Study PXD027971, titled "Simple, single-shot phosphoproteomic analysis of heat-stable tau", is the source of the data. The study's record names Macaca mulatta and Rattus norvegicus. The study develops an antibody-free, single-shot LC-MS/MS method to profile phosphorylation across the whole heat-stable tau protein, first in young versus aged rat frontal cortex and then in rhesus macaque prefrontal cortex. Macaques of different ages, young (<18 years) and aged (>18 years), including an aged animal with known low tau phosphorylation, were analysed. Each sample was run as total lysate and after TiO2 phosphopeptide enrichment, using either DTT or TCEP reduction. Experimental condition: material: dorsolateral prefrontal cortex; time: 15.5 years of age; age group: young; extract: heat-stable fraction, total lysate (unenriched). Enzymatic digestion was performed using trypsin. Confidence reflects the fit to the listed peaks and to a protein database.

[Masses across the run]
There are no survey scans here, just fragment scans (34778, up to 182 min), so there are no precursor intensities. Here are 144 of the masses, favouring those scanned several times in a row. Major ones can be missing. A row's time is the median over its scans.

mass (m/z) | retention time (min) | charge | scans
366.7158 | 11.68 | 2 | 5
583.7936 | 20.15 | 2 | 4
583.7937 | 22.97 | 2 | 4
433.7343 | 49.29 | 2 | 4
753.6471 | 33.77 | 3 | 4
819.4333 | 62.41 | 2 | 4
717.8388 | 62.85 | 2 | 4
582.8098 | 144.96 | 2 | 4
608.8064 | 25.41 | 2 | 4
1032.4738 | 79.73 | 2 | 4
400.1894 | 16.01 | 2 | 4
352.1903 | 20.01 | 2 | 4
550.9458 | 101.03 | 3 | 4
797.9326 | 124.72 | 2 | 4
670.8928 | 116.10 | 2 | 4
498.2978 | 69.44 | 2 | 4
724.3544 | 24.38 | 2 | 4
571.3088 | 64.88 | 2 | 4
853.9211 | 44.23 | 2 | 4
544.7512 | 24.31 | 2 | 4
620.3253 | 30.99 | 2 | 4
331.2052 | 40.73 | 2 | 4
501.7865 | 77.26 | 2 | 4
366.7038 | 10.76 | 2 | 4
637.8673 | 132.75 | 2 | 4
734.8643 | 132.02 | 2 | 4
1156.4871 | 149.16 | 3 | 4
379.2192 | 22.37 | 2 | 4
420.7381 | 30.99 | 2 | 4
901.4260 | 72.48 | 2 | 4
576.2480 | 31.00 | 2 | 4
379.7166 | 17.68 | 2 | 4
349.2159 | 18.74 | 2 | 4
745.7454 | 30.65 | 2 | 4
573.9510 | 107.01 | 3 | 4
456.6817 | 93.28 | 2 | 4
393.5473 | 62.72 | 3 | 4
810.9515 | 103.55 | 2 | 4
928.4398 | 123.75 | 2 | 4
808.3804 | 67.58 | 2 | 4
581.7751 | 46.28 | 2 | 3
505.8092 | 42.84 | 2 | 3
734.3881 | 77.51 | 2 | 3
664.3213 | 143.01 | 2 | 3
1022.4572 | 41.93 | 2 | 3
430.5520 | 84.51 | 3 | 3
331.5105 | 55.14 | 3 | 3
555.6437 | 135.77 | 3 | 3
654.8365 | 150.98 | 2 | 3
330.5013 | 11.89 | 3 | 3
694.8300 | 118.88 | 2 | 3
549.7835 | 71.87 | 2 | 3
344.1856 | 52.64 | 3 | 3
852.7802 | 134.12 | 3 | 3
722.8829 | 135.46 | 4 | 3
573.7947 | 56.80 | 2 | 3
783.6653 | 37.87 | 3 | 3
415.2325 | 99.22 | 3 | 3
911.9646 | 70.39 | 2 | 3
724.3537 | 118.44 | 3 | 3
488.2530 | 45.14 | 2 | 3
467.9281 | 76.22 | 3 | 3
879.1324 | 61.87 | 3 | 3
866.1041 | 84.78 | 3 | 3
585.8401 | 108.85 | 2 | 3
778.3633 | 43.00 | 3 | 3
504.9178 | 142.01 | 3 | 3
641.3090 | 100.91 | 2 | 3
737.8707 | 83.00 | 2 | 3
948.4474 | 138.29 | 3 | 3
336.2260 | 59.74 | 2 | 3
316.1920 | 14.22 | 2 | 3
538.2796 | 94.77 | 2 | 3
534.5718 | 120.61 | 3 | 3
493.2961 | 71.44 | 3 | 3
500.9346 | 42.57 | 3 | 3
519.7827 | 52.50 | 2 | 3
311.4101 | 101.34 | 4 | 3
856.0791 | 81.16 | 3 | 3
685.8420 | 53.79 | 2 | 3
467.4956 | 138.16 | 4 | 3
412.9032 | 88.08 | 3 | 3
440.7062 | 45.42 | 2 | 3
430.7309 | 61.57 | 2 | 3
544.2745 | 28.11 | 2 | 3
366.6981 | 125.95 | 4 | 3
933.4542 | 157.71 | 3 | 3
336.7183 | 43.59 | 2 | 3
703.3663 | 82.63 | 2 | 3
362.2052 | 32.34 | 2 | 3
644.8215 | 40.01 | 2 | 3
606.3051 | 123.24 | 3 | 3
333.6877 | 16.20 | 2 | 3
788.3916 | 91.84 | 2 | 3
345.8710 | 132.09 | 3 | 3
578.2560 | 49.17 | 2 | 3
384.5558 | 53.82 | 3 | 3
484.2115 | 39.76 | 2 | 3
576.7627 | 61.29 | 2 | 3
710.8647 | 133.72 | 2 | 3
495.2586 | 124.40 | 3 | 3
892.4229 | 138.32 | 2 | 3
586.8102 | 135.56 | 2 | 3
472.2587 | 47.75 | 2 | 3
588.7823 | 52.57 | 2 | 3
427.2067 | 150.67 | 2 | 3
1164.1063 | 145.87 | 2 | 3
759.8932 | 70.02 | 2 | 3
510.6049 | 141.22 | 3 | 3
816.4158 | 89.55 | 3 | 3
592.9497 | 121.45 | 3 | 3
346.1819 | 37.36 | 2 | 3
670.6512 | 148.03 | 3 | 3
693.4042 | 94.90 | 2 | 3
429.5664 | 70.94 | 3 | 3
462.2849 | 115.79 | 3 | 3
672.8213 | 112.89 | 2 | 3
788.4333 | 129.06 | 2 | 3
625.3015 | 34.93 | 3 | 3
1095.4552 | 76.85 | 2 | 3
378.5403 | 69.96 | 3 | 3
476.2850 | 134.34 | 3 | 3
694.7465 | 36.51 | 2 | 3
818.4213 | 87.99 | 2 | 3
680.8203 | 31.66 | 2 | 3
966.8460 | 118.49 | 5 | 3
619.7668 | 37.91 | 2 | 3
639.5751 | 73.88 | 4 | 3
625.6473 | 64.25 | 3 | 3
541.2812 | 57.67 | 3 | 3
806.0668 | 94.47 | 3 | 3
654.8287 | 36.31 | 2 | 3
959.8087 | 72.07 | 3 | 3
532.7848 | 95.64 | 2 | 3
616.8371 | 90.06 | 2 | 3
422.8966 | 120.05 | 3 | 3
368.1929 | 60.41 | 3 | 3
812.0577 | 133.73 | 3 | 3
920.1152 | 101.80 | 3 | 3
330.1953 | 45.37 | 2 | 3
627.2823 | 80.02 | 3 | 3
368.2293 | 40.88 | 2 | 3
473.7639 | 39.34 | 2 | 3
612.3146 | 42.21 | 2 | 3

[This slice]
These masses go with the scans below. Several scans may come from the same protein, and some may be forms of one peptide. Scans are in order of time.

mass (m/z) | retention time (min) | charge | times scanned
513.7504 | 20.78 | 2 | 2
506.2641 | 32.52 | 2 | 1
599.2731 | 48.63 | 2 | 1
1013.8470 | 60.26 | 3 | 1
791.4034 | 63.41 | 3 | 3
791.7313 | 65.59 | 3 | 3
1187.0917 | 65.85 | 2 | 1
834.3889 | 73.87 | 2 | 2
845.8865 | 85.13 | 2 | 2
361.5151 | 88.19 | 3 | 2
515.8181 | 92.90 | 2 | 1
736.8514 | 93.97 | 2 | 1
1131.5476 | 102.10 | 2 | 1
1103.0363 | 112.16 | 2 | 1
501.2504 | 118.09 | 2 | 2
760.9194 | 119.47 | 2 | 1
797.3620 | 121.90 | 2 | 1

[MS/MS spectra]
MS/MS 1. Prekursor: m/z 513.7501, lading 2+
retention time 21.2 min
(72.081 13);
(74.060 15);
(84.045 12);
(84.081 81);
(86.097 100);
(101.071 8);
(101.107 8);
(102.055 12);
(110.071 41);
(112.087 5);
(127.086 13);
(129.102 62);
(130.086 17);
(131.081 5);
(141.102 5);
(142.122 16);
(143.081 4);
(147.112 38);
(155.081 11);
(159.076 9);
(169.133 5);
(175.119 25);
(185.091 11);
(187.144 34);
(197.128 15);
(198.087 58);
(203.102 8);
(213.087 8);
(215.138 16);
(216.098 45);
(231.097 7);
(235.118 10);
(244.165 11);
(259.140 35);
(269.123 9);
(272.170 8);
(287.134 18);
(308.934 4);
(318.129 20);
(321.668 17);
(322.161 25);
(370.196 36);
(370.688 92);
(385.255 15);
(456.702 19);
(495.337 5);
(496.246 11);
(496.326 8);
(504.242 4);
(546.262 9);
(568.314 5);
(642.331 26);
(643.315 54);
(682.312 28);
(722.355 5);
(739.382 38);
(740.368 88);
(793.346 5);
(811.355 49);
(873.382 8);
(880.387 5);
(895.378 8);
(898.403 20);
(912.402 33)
ID: ASGAPPGGQQ(deam)R (about even); or ASGAPPGGQ(deam)QR (less likely)
Too few site-determining ions to place the modification firmly.
From: Synapsin-1 (SYN1, H9EU66)
Fragment ions, assuming the first: {"175.119": "y1", "546.262": "y5", "643.315": "y6", "322.161": "y6++", "740.368": "y7", "370.688": "y7++", "159.076": "b2", "216.098": "b3", "287.134": "b4", "198.087": "b3-H2O", "269.123": "b4-H2O", "131.081": "a2", "259.140": "a4", "84.045": "immonium Q-NH3", "101.071": "immonium Q", "112.087": "immonium R-NH3"}

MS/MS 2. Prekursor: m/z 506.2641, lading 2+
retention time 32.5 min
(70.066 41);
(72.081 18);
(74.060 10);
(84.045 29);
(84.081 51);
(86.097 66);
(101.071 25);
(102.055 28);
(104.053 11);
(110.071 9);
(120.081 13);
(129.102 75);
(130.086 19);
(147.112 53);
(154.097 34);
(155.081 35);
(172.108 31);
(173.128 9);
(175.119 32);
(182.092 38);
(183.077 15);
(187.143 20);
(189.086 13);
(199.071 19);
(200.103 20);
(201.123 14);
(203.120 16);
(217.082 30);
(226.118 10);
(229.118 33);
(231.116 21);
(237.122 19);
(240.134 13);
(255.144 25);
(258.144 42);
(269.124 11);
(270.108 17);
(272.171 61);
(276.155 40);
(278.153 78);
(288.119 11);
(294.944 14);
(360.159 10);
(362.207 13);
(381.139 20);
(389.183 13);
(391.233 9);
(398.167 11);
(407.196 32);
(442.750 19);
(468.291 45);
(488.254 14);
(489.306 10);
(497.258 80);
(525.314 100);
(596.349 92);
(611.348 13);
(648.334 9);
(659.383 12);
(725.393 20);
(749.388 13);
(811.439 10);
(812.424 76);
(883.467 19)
ID: QASQ(deam)AGPVPR (almost certain)
From: Synapsin-1 (SYN1, H9EU66)
Fragment ions: {"175.119": "y1", "272.171": "y2", "468.291": "y4", "525.314": "y5", "596.349": "y6", "725.393": "y7", "812.424": "y8", "883.467": "y9", "200.103": "b2", "255.144": "y2-NH3", "182.092": "b2-H2O", "183.077": "b2-NH3", "269.124": "b3-H2O", "270.108": "b3-NH3", "398.167": "b4-H2O", "101.071": "a1", "172.108": "a2", "497.258": "parent-H2O++", "155.081": "int GP", "189.086": "int SQ(deam)-CO", "199.071": "int SQ(deam)-H2O", "217.082": "int SQ(deam)", "226.118": "int AGP", "288.119": "int ASQ(deam)", "70.066": "immonium P", "72.081": "immonium V", "84.045": "immonium Q-NH3"}

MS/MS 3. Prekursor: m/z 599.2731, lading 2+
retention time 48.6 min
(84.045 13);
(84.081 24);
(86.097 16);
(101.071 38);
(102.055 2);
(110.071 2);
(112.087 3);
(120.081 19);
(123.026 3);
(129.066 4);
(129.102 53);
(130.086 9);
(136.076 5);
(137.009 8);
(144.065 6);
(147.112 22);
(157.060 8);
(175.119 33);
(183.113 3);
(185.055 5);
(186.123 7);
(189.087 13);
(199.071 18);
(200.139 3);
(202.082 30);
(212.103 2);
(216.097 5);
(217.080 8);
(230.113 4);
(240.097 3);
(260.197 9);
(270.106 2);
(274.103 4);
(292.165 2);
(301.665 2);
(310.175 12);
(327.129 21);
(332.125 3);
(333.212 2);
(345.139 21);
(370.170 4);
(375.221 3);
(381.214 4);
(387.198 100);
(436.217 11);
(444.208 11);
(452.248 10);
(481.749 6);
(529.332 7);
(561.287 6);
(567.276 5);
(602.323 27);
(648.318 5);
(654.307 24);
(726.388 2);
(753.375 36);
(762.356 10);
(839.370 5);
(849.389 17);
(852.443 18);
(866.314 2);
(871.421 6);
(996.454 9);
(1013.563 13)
ID: SNFSNSADDIK (almost certain)
From: Chromobox 5 (CBX5, F7C841)
Fragment ions: {"147.112": "y1", "260.197": "y2", "375.221": "y3", "561.287": "y5", "648.318": "y6", "762.356": "y7", "849.389": "y8", "996.454": "y9", "202.082": "b2", "129.102": "y1-H2O", "130.086": "y1-NH3", "185.055": "b2-NH3", "332.125": "b3-NH3", "274.103": "int SAD", "84.081": "immonium K-NH3", "86.097": "immonium L/I", "120.081": "immonium F"}

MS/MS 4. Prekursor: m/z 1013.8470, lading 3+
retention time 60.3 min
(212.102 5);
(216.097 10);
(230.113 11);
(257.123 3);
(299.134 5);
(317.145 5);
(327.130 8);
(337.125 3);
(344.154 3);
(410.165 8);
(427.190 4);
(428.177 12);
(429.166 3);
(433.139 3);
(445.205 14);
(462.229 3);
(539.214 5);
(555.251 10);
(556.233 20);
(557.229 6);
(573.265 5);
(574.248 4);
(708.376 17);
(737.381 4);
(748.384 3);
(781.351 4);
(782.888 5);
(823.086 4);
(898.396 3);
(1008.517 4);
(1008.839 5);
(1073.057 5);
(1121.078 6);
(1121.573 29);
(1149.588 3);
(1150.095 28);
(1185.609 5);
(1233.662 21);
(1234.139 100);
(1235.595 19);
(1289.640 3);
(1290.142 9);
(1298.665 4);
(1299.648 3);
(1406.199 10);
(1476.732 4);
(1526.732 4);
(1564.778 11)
ID: QTSQQPAGPPAQQRPPPQGGPPQ(deam)PGPGPQR (less likely); or QTSQQPAGPPAQQRPPPQ(deam)GGPPQPGPGPQR (less likely); or QTSQQPAGPPAQQ(deam)RPPPQGGPPQPGPGPQR (less likely); or QTSQQPAGPPAQ(deam)QRPPPQGGPPQPGPGPQR (less likely)
Too few site-determining ions to place the modification firmly.
From: Synapsin-1 (SYN1, H9EU66)
Fragment ions, assuming the first: {"708.376": "y7", "1564.778": "y16", "782.888": "y16++", "1073.057": "y21++", "1121.573": "y22++", "1150.095": "y23++", "1185.609": "y24++", "1234.139": "y25++", "230.113": "b2", "317.145": "b3", "445.205": "b4", "573.265": "b5", "1289.640": "y26-NH3++", "212.102": "b2-H2O", "299.134": "b3-H2O", "427.190": "b4-H2O", "428.177": "b4-NH3", "555.251": "b5-H2O", "556.233": "b5-NH3", "781.351": "b8-NH3", "216.097": "int SQ", "257.123": "int QQ", "344.154": "int SQQ", "1290.142": "y26-NH3++ isotope"}

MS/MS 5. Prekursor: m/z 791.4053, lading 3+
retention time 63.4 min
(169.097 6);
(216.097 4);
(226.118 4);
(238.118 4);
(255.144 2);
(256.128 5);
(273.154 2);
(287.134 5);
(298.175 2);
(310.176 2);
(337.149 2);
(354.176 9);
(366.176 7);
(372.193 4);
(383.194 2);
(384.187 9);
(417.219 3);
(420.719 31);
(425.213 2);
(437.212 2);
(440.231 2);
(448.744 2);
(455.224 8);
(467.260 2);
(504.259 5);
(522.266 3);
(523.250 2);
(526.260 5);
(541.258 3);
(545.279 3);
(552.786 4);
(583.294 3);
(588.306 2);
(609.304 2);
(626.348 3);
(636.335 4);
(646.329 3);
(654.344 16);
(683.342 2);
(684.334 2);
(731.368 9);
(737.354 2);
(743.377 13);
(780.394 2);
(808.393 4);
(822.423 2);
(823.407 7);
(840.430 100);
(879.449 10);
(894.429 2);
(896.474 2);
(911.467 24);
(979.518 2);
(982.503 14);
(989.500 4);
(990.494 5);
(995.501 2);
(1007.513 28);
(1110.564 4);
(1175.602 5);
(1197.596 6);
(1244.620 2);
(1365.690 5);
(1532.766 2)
ID: LPSPTSAPQQPASQAAPPTQGQGR (almost certain)
From: Synapsin-1 (SYN1, H9EU66)
Fragment ions: {"417.219": "y4", "545.279": "y5", "646.329": "y6", "743.377": "y7", "372.193": "y7++", "840.430": "y8", "420.719": "y8++", "911.467": "y9", "982.503": "y10", "1110.564": "y11", "1197.596": "y12", "1365.690": "y14", "683.342": "y14++", "298.175": "b3", "654.344": "b7", "879.449": "b9", "1007.513": "b10", "1175.602": "b12", "1532.766": "b16", "822.423": "y8-H2O", "823.407": "y8-NH3", "636.335": "b7-H2O", "990.494": "b10-NH3", "1244.620": "b13-H2O", "626.348": "a7", "979.518": "a10", "169.097": "int AP", "216.097": "int SQ", "226.118": "int PQ", "238.118": "int SAP-H2O", "256.128": "int SAP", "287.134": "int ASQ", "354.176": "int PQQ", "383.194": "int PSPT", "384.187": "int SAPQ", "425.213": "int APQQ", "455.224": "int PASQA", "522.266": "int PQQPA", "526.260": "int PASQAA", "541.258": "int PSPTSA"}

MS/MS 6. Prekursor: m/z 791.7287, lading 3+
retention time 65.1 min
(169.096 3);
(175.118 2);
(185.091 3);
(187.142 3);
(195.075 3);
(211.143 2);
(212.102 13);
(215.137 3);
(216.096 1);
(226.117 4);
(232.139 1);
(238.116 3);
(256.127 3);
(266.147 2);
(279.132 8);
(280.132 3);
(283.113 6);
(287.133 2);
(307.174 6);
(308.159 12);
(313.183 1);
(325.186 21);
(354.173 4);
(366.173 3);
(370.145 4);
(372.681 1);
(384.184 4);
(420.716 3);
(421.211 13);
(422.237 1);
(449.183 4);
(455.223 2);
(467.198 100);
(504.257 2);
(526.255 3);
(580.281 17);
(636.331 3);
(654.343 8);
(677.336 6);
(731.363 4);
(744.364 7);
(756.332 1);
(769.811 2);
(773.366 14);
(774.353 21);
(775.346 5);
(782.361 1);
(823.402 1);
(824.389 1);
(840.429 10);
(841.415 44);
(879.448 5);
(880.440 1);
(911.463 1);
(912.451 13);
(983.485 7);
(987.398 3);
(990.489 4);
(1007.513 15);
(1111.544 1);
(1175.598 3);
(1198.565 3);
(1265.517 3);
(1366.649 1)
Compared with scan 5, the neutral mass is about 0.97 Da heavier. Shared peaks include that scan's b7, b9, b10 and b12. Shifted by that mass, divided by the ion's charge: that scan's y7 to 744.364, y7++ to 372.681, y8 to 841.415, y8++ to 421.211, y9 to 912.451.
ID: LPSPTSAPQQPASQAAPPTQGQ(deam)GR (about even); or LPSPTSAPQQPASQAAPPTQ(deam)GQGR (about even)
Too few site-determining ions to place the modification firmly.
From: Synapsin-1 (SYN1, H9EU66)
Fragment ions, assuming the first: {"175.118": "y1", "232.139": "y2", "744.364": "y7", "372.681": "y7++", "841.415": "y8", "421.211": "y8++", "912.451": "y9", "983.485": "y10", "1111.544": "y11", "1198.565": "y12", "1366.649": "y14", "211.143": "b2", "654.343": "b7", "879.448": "b9", "1007.513": "b10", "1175.598": "b12", "823.402": "y8-H2O", "824.389": "y8-NH3", "636.331": "b7-H2O", "990.489": "b10-NH3", "238.116": "int SAP-H2O", "256.127": "int SAP", "266.147": "int APP", "287.133": "int ASQ", "354.173": "int PQQ", "384.184": "int SAPQ", "455.223": "int PASQA", "526.255": "int PASQAA"}

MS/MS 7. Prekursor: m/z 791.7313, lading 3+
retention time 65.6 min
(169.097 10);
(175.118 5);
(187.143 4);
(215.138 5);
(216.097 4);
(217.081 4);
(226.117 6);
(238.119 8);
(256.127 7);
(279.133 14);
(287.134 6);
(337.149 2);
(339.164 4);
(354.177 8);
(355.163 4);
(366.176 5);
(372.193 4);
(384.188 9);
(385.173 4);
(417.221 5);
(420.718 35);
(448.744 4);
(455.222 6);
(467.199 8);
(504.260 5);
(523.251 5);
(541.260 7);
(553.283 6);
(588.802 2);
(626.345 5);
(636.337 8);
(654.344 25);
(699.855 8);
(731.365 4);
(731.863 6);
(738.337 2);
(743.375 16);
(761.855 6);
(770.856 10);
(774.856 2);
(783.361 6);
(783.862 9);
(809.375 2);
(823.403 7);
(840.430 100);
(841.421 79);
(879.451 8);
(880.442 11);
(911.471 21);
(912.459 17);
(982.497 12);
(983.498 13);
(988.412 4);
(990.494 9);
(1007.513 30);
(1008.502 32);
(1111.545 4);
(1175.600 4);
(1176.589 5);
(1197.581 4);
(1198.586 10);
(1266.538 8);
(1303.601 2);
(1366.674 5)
Compared with scan 5, this peptide measures about 0.98 Da heavier. Recurring here: that scan's b12, y4, y7, y7++, y8, y8++, y9 and y10. Shifted by that mass: scan 5's y11 to 1111.545, y12 to 1198.586, y14 to 1366.674.
ID: LPSPTSAPQQPASQ(deam)AAPPTQGQGR (highly likely)
From: Synapsin-1 (SYN1, H9EU66)
Fragment ions: {"175.118": "y1", "417.221": "y4", "743.375": "y7", "372.193": "y7++", "840.430": "y8", "420.718": "y8++", "911.471": "y9", "982.497": "y10", "1111.545": "y11", "1198.586": "y12", "1366.674": "y14", "654.344": "b7", "879.451": "b9", "1007.513": "b10", "1175.600": "b12", "823.403": "y8-NH3", "636.337": "b7-H2O", "990.494": "b10-NH3", "626.345": "a7", "169.097": "int AP", "217.081": "int SQ(deam)", "226.117": "int PQ", "238.119": "int SAP-H2O", "256.127": "int SAP", "287.134": "int TQG", "354.177": "int PQQ", "384.188": "int SAPQ", "385.173": "int PASQ(deam)", "541.260": "int PSPTSA", "983.498": "y10 isotope"}

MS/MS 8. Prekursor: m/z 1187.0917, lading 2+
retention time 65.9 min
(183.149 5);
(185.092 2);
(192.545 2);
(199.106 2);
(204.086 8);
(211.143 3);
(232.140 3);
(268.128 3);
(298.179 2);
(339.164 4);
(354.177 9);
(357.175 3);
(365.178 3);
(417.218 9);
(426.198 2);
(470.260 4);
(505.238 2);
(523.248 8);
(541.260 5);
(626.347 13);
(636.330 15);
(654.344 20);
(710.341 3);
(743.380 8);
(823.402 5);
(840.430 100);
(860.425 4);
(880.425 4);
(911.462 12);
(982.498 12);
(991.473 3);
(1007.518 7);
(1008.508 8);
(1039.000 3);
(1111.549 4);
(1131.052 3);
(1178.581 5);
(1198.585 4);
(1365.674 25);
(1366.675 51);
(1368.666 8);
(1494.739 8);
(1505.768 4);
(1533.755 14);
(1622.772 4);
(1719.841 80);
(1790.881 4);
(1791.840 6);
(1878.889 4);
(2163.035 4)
Same neutral mass as scan 7, in a different charge state and at about the same time. Recurring here: scan 7's y4, y7, y8, y9, y10, y11, y12 and y14.
ID: LPSPTSAPQQPASQ(deam)AAPPTQGQGR (almost certain)
From: Synapsin-1 (SYN1, H9EU66)
Fragment ions: {"232.140": "y2", "417.218": "y4", "743.380": "y7", "840.430": "y8", "911.462": "y9", "982.498": "y10", "1111.549": "y11", "1198.585": "y12", "1366.675": "y14", "1494.739": "y15", "1622.772": "y16", "1719.841": "y17", "860.425": "y17++", "1790.881": "y18", "2163.035": "y22", "211.143": "b2", "298.179": "b3", "654.344": "b7", "1007.518": "b10", "1533.755": "b16", "823.402": "y8-NH3", "636.330": "b7-H2O", "183.149": "a2", "626.347": "a7", "1505.768": "a16", "1178.581": "parent-NH3++", "185.092": "int PS", "199.106": "int PT", "354.177": "int PQQ", "357.175": "int PTSA", "541.260": "int PSPTSA"}

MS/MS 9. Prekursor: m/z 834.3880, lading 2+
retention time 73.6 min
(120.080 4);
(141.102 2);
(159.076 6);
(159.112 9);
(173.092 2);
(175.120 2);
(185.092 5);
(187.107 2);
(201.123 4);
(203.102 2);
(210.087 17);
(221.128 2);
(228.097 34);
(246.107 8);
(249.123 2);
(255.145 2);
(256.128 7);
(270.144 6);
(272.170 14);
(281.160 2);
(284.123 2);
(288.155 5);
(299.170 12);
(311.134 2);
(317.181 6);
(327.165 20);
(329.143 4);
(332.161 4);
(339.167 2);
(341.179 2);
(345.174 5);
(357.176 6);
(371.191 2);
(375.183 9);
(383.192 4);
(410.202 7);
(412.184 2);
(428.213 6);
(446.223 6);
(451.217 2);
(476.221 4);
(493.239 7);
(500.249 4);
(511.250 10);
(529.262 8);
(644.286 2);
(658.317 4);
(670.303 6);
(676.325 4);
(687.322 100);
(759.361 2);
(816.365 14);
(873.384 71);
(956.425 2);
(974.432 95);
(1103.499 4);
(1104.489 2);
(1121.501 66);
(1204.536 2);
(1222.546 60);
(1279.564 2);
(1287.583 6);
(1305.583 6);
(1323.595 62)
ID: ASSVTTFTGEPNTCPR (almost certain)
From: Cysteine-rich protein 2 (CRIP2, H9FQ52)
Fragment ions: {"175.120": "y1", "272.170": "y2", "375.183": "y3", "687.322": "y6", "816.365": "y7", "873.384": "y8", "974.432": "y9", "1121.501": "y10", "1222.546": "y11", "1323.595": "y12", "159.076": "b2", "246.107": "b3", "345.174": "b4", "446.223": "b5", "255.145": "y2-NH3", "956.425": "y9-H2O", "1103.499": "y10-H2O", "1204.536": "y11-H2O", "1305.583": "y12-H2O", "228.097": "b3-H2O", "327.165": "b4-H2O", "428.213": "b5-H2O", "529.262": "b6-H2O", "676.325": "b7-H2O", "317.181": "a4", "159.112": "int SV-CO", "185.092": "int TT-H2O", "187.107": "int SV", "201.123": "int VT", "203.102": "int TT", "221.128": "int TF-CO", "249.123": "int TF", "270.144": "int SVT-H2O", "284.123": "int GEP", "288.155": "int SVT", "451.217": "int TTFT", "120.080": "immonium F"}

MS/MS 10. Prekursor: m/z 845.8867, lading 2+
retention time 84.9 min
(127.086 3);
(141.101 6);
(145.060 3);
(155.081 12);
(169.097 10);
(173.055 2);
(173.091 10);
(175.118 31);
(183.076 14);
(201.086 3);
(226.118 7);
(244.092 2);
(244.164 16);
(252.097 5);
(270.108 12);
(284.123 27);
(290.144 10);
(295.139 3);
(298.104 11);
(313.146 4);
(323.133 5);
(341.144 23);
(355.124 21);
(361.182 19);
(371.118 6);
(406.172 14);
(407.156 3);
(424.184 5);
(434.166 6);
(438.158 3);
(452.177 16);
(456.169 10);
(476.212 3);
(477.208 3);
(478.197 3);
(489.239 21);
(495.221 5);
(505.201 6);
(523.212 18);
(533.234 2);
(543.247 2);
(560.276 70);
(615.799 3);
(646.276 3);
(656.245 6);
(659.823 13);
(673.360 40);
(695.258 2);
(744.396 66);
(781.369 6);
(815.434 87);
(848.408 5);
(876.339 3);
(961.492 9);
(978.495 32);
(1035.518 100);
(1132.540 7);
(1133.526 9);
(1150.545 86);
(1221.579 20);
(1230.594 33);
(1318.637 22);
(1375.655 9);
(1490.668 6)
ID: no confident match

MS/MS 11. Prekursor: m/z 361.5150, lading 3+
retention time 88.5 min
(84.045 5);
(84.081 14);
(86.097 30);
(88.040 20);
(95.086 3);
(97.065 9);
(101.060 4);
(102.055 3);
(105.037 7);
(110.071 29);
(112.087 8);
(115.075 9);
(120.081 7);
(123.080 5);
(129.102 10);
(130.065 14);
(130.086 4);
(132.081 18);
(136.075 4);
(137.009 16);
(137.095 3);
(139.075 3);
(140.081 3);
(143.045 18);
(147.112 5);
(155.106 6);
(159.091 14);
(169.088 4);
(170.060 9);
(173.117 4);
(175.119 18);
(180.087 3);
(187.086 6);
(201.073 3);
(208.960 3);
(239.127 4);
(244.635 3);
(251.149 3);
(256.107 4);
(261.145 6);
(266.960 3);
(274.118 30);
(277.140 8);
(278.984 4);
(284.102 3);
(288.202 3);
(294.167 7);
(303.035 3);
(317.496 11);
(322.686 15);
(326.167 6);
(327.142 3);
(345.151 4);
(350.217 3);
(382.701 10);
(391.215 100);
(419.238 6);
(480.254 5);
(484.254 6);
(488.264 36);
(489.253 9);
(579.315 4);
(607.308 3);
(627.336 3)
ID: DWHRPCLR (almost certain)
From: Cysteine-rich protein 2 (CRIP2, H9FQ52)
Fragment ions: {"175.119": "y1", "288.202": "y2", "391.215": "y3", "488.264": "y4", "244.635": "y4++", "322.686": "y5++", "261.145": "y6+++", "484.254": "y7++", "627.336": "y5-NH3", "382.701": "y6-NH3++", "284.102": "b2-H2O", "88.040": "a1", "274.118": "a2", "294.167": "int HR", "86.097": "immonium L/I", "110.071": "immonium H", "112.087": "immonium R-NH3", "159.091": "immonium W"}

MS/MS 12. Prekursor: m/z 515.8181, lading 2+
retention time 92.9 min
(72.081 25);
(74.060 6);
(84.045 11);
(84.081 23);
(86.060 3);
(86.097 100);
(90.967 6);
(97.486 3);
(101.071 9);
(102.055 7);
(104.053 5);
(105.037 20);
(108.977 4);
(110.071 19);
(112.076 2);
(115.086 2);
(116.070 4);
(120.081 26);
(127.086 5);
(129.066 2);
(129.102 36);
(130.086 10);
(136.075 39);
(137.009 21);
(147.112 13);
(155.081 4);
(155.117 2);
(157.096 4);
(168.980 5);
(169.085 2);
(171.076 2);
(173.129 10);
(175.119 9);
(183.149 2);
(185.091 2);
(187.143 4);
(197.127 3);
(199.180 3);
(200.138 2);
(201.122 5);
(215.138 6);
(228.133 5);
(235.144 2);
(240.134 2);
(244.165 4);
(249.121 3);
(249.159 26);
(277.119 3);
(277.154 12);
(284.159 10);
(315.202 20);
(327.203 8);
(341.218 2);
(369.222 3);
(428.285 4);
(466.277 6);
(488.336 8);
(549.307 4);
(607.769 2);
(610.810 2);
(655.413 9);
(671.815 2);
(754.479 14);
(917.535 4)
ID: IYVVQLPAK (almost certain)
From: Neural cell adhesion molecule L1 (L1CAM, A0A5F7ZPX1)
Fragment ions: {"147.112": "y1", "315.202": "y3", "428.285": "y4", "655.413": "y6", "754.479": "y7", "917.535": "y8", "277.154": "b2", "129.102": "y1-H2O", "130.086": "y1-NH3", "200.138": "y2-H2O", "201.122": "y2-NH3", "249.159": "a2", "228.133": "int VQ", "327.203": "int VVQ", "341.218": "int VQL", "72.081": "immonium V", "84.045": "immonium Q-NH3", "84.081": "immonium K-NH3", "86.097": "immonium L/I", "101.071": "immonium Q", "136.075": "immonium Y"}

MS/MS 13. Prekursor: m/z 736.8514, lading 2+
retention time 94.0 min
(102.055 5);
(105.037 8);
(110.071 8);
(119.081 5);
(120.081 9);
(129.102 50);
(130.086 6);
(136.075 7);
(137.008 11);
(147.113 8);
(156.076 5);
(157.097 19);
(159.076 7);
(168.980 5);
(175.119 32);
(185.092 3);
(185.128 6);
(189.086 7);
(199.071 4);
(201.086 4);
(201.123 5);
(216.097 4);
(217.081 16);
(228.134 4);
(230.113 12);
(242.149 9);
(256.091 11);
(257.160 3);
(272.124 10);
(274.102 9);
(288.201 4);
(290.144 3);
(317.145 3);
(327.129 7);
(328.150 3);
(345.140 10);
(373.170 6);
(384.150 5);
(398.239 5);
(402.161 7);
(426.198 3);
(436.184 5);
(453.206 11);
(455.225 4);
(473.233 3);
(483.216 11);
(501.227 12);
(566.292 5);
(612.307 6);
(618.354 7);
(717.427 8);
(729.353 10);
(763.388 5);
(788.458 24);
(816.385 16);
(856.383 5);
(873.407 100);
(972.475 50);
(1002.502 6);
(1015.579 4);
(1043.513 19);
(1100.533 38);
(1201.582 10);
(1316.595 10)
ID: GVN(deam)TGAVGSYIYDR (almost certain)
From: Cysteine-rich protein 2 (CRIP2, H9FQ52)
Fragment ions: {"175.119": "y1", "290.144": "y2", "453.206": "y3", "566.292": "y4", "729.353": "y5", "816.385": "y6", "873.407": "y7", "972.475": "y8", "1043.513": "y9", "1100.533": "y10", "1201.582": "y11", "1316.595": "y12", "157.097": "b2", "272.124": "b3", "373.170": "b4", "501.227": "b6", "436.184": "y3-NH3", "856.383": "y7-NH3", "483.216": "b6-H2O", "129.102": "a2", "473.233": "a6", "159.076": "int TG", "189.086": "int N(deam)T-CO", "199.071": "int N(deam)T-H2O", "217.081": "int N(deam)T", "228.134": "int GAV", "230.113": "int TGA", "256.091": "int N(deam)TG-H2O", "274.102": "int N(deam)TG", "345.140": "int N(deam)TGA", "136.075": "immonium Y"}

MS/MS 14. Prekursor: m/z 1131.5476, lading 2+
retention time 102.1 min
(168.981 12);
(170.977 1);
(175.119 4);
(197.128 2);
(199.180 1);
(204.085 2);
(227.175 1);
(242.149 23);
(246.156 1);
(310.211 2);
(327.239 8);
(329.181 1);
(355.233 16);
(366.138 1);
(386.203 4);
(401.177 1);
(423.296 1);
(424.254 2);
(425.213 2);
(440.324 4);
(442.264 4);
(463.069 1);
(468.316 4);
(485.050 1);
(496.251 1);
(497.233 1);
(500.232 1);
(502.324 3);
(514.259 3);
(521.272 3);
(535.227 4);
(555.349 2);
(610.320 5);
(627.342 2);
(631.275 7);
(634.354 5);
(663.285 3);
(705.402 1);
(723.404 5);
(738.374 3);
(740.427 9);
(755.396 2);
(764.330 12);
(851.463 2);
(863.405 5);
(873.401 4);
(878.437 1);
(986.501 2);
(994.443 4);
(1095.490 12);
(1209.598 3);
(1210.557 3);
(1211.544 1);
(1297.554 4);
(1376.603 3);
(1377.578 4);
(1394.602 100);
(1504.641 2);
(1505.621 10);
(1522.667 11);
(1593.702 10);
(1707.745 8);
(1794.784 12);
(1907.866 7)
ID: GALILSNAQPSDTMVTQC(cam)EAR (almost certain)
From: Neural cell adhesion molecule L1 (L1CAM, A0A5F7ZPX1)
Fragment ions: {"175.119": "y1", "246.156": "y2", "535.227": "y4", "663.285": "y5", "764.330": "y6", "863.405": "y7", "994.443": "y8", "1095.490": "y9", "1297.554": "y11", "1394.602": "y12", "1522.667": "y13", "1593.702": "y14", "1707.745": "y15", "1794.784": "y16", "1907.866": "y17", "242.149": "b3", "355.233": "b4", "468.316": "b5", "555.349": "b6", "740.427": "b8", "1376.603": "y12-H2O", "1377.578": "y12-NH3", "1504.641": "y13-H2O", "1505.621": "y13-NH3", "723.404": "b8-NH3", "851.463": "b9-NH3", "327.239": "a4", "440.324": "a5", "199.180": "int LI-CO", "227.175": "int LI", "329.181": "int VTQ", "386.203": "int LSNA", "401.177": "int SNAQ", "631.275": "int PSDTMV"}

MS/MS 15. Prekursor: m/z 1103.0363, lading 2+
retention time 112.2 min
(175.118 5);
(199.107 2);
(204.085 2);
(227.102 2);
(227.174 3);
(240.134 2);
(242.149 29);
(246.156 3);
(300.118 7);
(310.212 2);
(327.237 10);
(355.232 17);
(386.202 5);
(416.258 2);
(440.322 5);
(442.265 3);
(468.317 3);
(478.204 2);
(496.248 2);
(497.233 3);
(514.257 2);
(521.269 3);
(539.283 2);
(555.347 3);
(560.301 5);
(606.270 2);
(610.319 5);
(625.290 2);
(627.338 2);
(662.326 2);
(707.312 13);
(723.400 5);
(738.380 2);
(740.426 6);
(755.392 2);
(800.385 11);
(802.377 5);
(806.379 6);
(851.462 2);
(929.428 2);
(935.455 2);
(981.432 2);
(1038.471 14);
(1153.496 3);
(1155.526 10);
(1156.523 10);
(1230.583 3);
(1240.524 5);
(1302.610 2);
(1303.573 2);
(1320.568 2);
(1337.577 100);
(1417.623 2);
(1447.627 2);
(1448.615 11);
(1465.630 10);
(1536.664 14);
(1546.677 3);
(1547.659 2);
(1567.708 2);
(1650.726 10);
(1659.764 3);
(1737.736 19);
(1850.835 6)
Against scan 14, the neutral mass is about 57.02 Da lighter. Recurring here: scan 14's b3, b4, b5, b6, b8, y1 and y2. Shifted by that mass: that scan's y4 to 478.204, y5 to 606.270, y6 to 707.312, y7 to 806.379, y9 to 1038.471.
ID: GALILSNAQPSDTMVTQCEAR (almost certain)
From: Neural cell adhesion molecule L1 (L1CAM, A0A5F7ZPX1)
Fragment ions: {"175.118": "y1", "246.156": "y2", "478.204": "y4", "606.270": "y5", "707.312": "y6", "806.379": "y7", "1038.471": "y9", "1153.496": "y10", "1240.524": "y11", "1337.577": "y12", "1465.630": "y13", "1536.664": "y14", "1650.726": "y15", "1737.736": "y16", "1850.835": "y17", "242.149": "b3", "355.232": "b4", "468.317": "b5", "555.347": "b6", "740.426": "b8", "1320.568": "y12-NH3", "1447.627": "y13-H2O", "1448.615": "y13-NH3", "723.400": "b8-NH3", "851.462": "b9-NH3", "327.237": "a4", "440.322": "a5", "227.174": "int LI", "300.118": "int PSD", "386.202": "int LSNA"}

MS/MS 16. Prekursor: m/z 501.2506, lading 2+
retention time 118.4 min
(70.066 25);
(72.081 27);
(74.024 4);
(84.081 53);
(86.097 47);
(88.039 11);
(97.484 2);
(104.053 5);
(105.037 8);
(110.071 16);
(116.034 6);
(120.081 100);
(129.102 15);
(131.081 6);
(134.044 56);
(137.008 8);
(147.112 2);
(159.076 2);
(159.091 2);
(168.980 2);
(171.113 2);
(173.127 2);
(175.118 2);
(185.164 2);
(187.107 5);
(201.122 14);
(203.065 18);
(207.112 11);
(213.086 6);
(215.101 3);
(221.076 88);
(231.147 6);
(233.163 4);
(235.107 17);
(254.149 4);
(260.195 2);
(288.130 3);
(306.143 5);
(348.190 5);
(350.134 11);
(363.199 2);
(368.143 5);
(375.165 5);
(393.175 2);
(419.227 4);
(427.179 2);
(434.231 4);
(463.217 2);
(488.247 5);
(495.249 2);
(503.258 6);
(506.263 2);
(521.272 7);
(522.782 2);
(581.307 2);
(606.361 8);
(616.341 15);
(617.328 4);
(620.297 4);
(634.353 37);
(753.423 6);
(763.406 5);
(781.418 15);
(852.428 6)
ID: KSFASLFSD (almost certain)
From: Synapsin-1 (SYN1, H9EU66) (or a close relative)
Fragment ions: {"134.044": "y1", "221.076": "y2", "368.143": "y3", "363.199": "b3", "434.231": "b4", "521.272": "b5", "634.353": "b6", "781.418": "b7", "116.034": "y1-H2O", "203.065": "y2-H2O", "350.134": "y3-H2O", "463.217": "y4-H2O", "503.258": "b5-H2O", "616.341": "b6-H2O", "617.328": "b6-NH3", "763.406": "b7-H2O", "606.361": "a6", "753.423": "a7", "131.081": "int AS-CO", "159.076": "int AS", "173.127": "int SL-CO", "201.122": "int SL", "207.112": "int SF-CO", "235.107": "int SF", "288.130": "int SFA-H2O", "306.143": "int SFA", "348.190": "int SLF", "393.175": "int SFAS", "419.227": "int FASL", "84.081": "immonium K-NH3", "86.097": "immonium L/I", "88.039": "immonium D", "120.081": "immonium F"}

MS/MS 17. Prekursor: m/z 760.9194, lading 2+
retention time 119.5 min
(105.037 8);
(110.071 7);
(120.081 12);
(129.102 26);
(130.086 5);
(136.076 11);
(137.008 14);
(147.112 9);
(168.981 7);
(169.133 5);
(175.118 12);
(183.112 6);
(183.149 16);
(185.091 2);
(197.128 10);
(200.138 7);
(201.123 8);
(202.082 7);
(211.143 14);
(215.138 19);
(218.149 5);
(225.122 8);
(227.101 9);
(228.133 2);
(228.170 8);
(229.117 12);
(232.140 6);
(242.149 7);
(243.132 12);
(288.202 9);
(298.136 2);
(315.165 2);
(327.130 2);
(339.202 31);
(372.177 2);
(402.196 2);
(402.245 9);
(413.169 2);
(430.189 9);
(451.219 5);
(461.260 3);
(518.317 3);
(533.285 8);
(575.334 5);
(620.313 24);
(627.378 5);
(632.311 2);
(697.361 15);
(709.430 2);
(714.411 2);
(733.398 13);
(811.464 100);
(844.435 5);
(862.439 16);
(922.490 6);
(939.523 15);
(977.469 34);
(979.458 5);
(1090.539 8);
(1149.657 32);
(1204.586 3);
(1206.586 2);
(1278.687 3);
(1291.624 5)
ID: ELEPLQPSPLELR (almost certain)
From: Adhesion G protein-coupled receptor B1 (ADGRB1, F7GRY4)
Fragment ions: {"175.118": "y1", "288.202": "y2", "627.378": "y5", "714.411": "y6", "811.464": "y7", "939.523": "y8", "1149.657": "y10", "575.334": "y10++", "1278.687": "y11", "243.132": "b2", "372.177": "b3", "922.490": "y8-NH3", "461.260": "y8-H2O++", "225.122": "b2-H2O", "451.219": "b4-H2O", "215.138": "a2", "339.202": "int PLQ"}

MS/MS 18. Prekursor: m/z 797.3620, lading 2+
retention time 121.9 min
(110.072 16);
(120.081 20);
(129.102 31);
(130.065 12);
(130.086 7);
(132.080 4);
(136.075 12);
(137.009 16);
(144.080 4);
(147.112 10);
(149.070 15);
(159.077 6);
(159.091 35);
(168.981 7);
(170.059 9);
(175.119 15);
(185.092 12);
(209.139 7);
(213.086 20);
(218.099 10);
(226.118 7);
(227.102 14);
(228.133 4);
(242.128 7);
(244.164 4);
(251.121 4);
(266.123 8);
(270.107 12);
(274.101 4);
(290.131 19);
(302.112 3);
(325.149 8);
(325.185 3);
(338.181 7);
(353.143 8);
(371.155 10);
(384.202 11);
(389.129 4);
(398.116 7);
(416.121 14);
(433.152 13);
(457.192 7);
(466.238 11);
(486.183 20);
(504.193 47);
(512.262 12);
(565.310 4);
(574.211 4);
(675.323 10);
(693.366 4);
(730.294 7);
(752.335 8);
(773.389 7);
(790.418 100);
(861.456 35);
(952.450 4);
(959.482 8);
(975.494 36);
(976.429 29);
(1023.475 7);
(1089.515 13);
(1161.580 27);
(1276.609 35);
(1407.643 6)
ID: WMDWNAPQVQYR (highly likely)
From: Neural cell adhesion molecule L1 (L1CAM, A0A5F7ZPX1)
Fragment ions: {"175.119": "y1", "338.181": "y2", "466.238": "y3", "565.310": "y4", "693.366": "y5", "790.418": "y6", "861.456": "y7", "975.494": "y8", "1161.580": "y9", "1276.609": "y10", "1407.643": "y11", "433.152": "b3", "773.389": "y6-NH3", "290.131": "a2", "226.118": "int PQ", "228.133": "int QV", "302.112": "int DW", "325.185": "int PQV", "136.075": "immonium Y", "159.091": "immonium W"}

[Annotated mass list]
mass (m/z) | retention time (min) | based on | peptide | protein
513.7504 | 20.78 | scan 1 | ASGAPPGGQQ(deam)R (site uncertain) | SYN1
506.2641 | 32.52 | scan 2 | QASQ(deam)AGPVPR | SYN1
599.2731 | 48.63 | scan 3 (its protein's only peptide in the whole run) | SNFSNSADDIK | CBX5 (rests on one peptide)
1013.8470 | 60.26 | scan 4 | QTSQQPAGPPAQQRPPPQGGPPQ(deam)PGPGPQR (site uncertain) | SYN1
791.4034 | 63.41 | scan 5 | LPSPTSAPQQPASQAAPPTQGQGR | SYN1
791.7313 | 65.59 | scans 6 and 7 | LPSPTSAPQQPASQ(deam)AAPPTQGQGR | SYN1
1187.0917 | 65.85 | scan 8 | LPSPTSAPQQPASQ(deam)AAPPTQGQGR | SYN1
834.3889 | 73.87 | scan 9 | ASSVTTFTGEPNTCPR | CRIP2
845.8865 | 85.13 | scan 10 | unlabelled | -
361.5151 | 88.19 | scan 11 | DWHRPCLR | CRIP2
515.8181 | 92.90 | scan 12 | IYVVQLPAK | L1CAM
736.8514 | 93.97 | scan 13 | GVN(deam)TGAVGSYIYDR | CRIP2
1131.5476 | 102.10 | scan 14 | GALILSNAQPSDTMVTQC(cam)EAR | L1CAM
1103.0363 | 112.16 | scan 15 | GALILSNAQPSDTMVTQCEAR | L1CAM
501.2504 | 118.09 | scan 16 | KSFASLFSD | SYN1 (or a close relative)
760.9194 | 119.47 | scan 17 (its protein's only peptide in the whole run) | ELEPLQPSPLELR | ADGRB1 (rests on one peptide)
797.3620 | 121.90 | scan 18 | WMDWNAPQVQYR | L1CAM

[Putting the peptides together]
- Scans 1, 2, 4, 5, 6, 7, 8 and 16: 5 peptides of Synapsin-1 (SYN1, H9EU66). These scans cover residues 447-476, 508-531, 577-587, 603-612 and 697-705 of its 705 residues. 1 of the peptides could also come from a close relative.
- Scans 9, 11 and 13: 3 peptides of Cysteine-rich protein 2 (CRIP2, H9FQ52). These scans cover residues 113-128, 145-152 and 187-200 of its 208 residues.
- Scans 12, 14, 15 and 18: 3 peptides of Neural cell adhesion molecule L1 (L1CAM, A0A5F7ZPX1). These scans cover residues 523-543, 555-563 and 876-887 of its 1393 residues.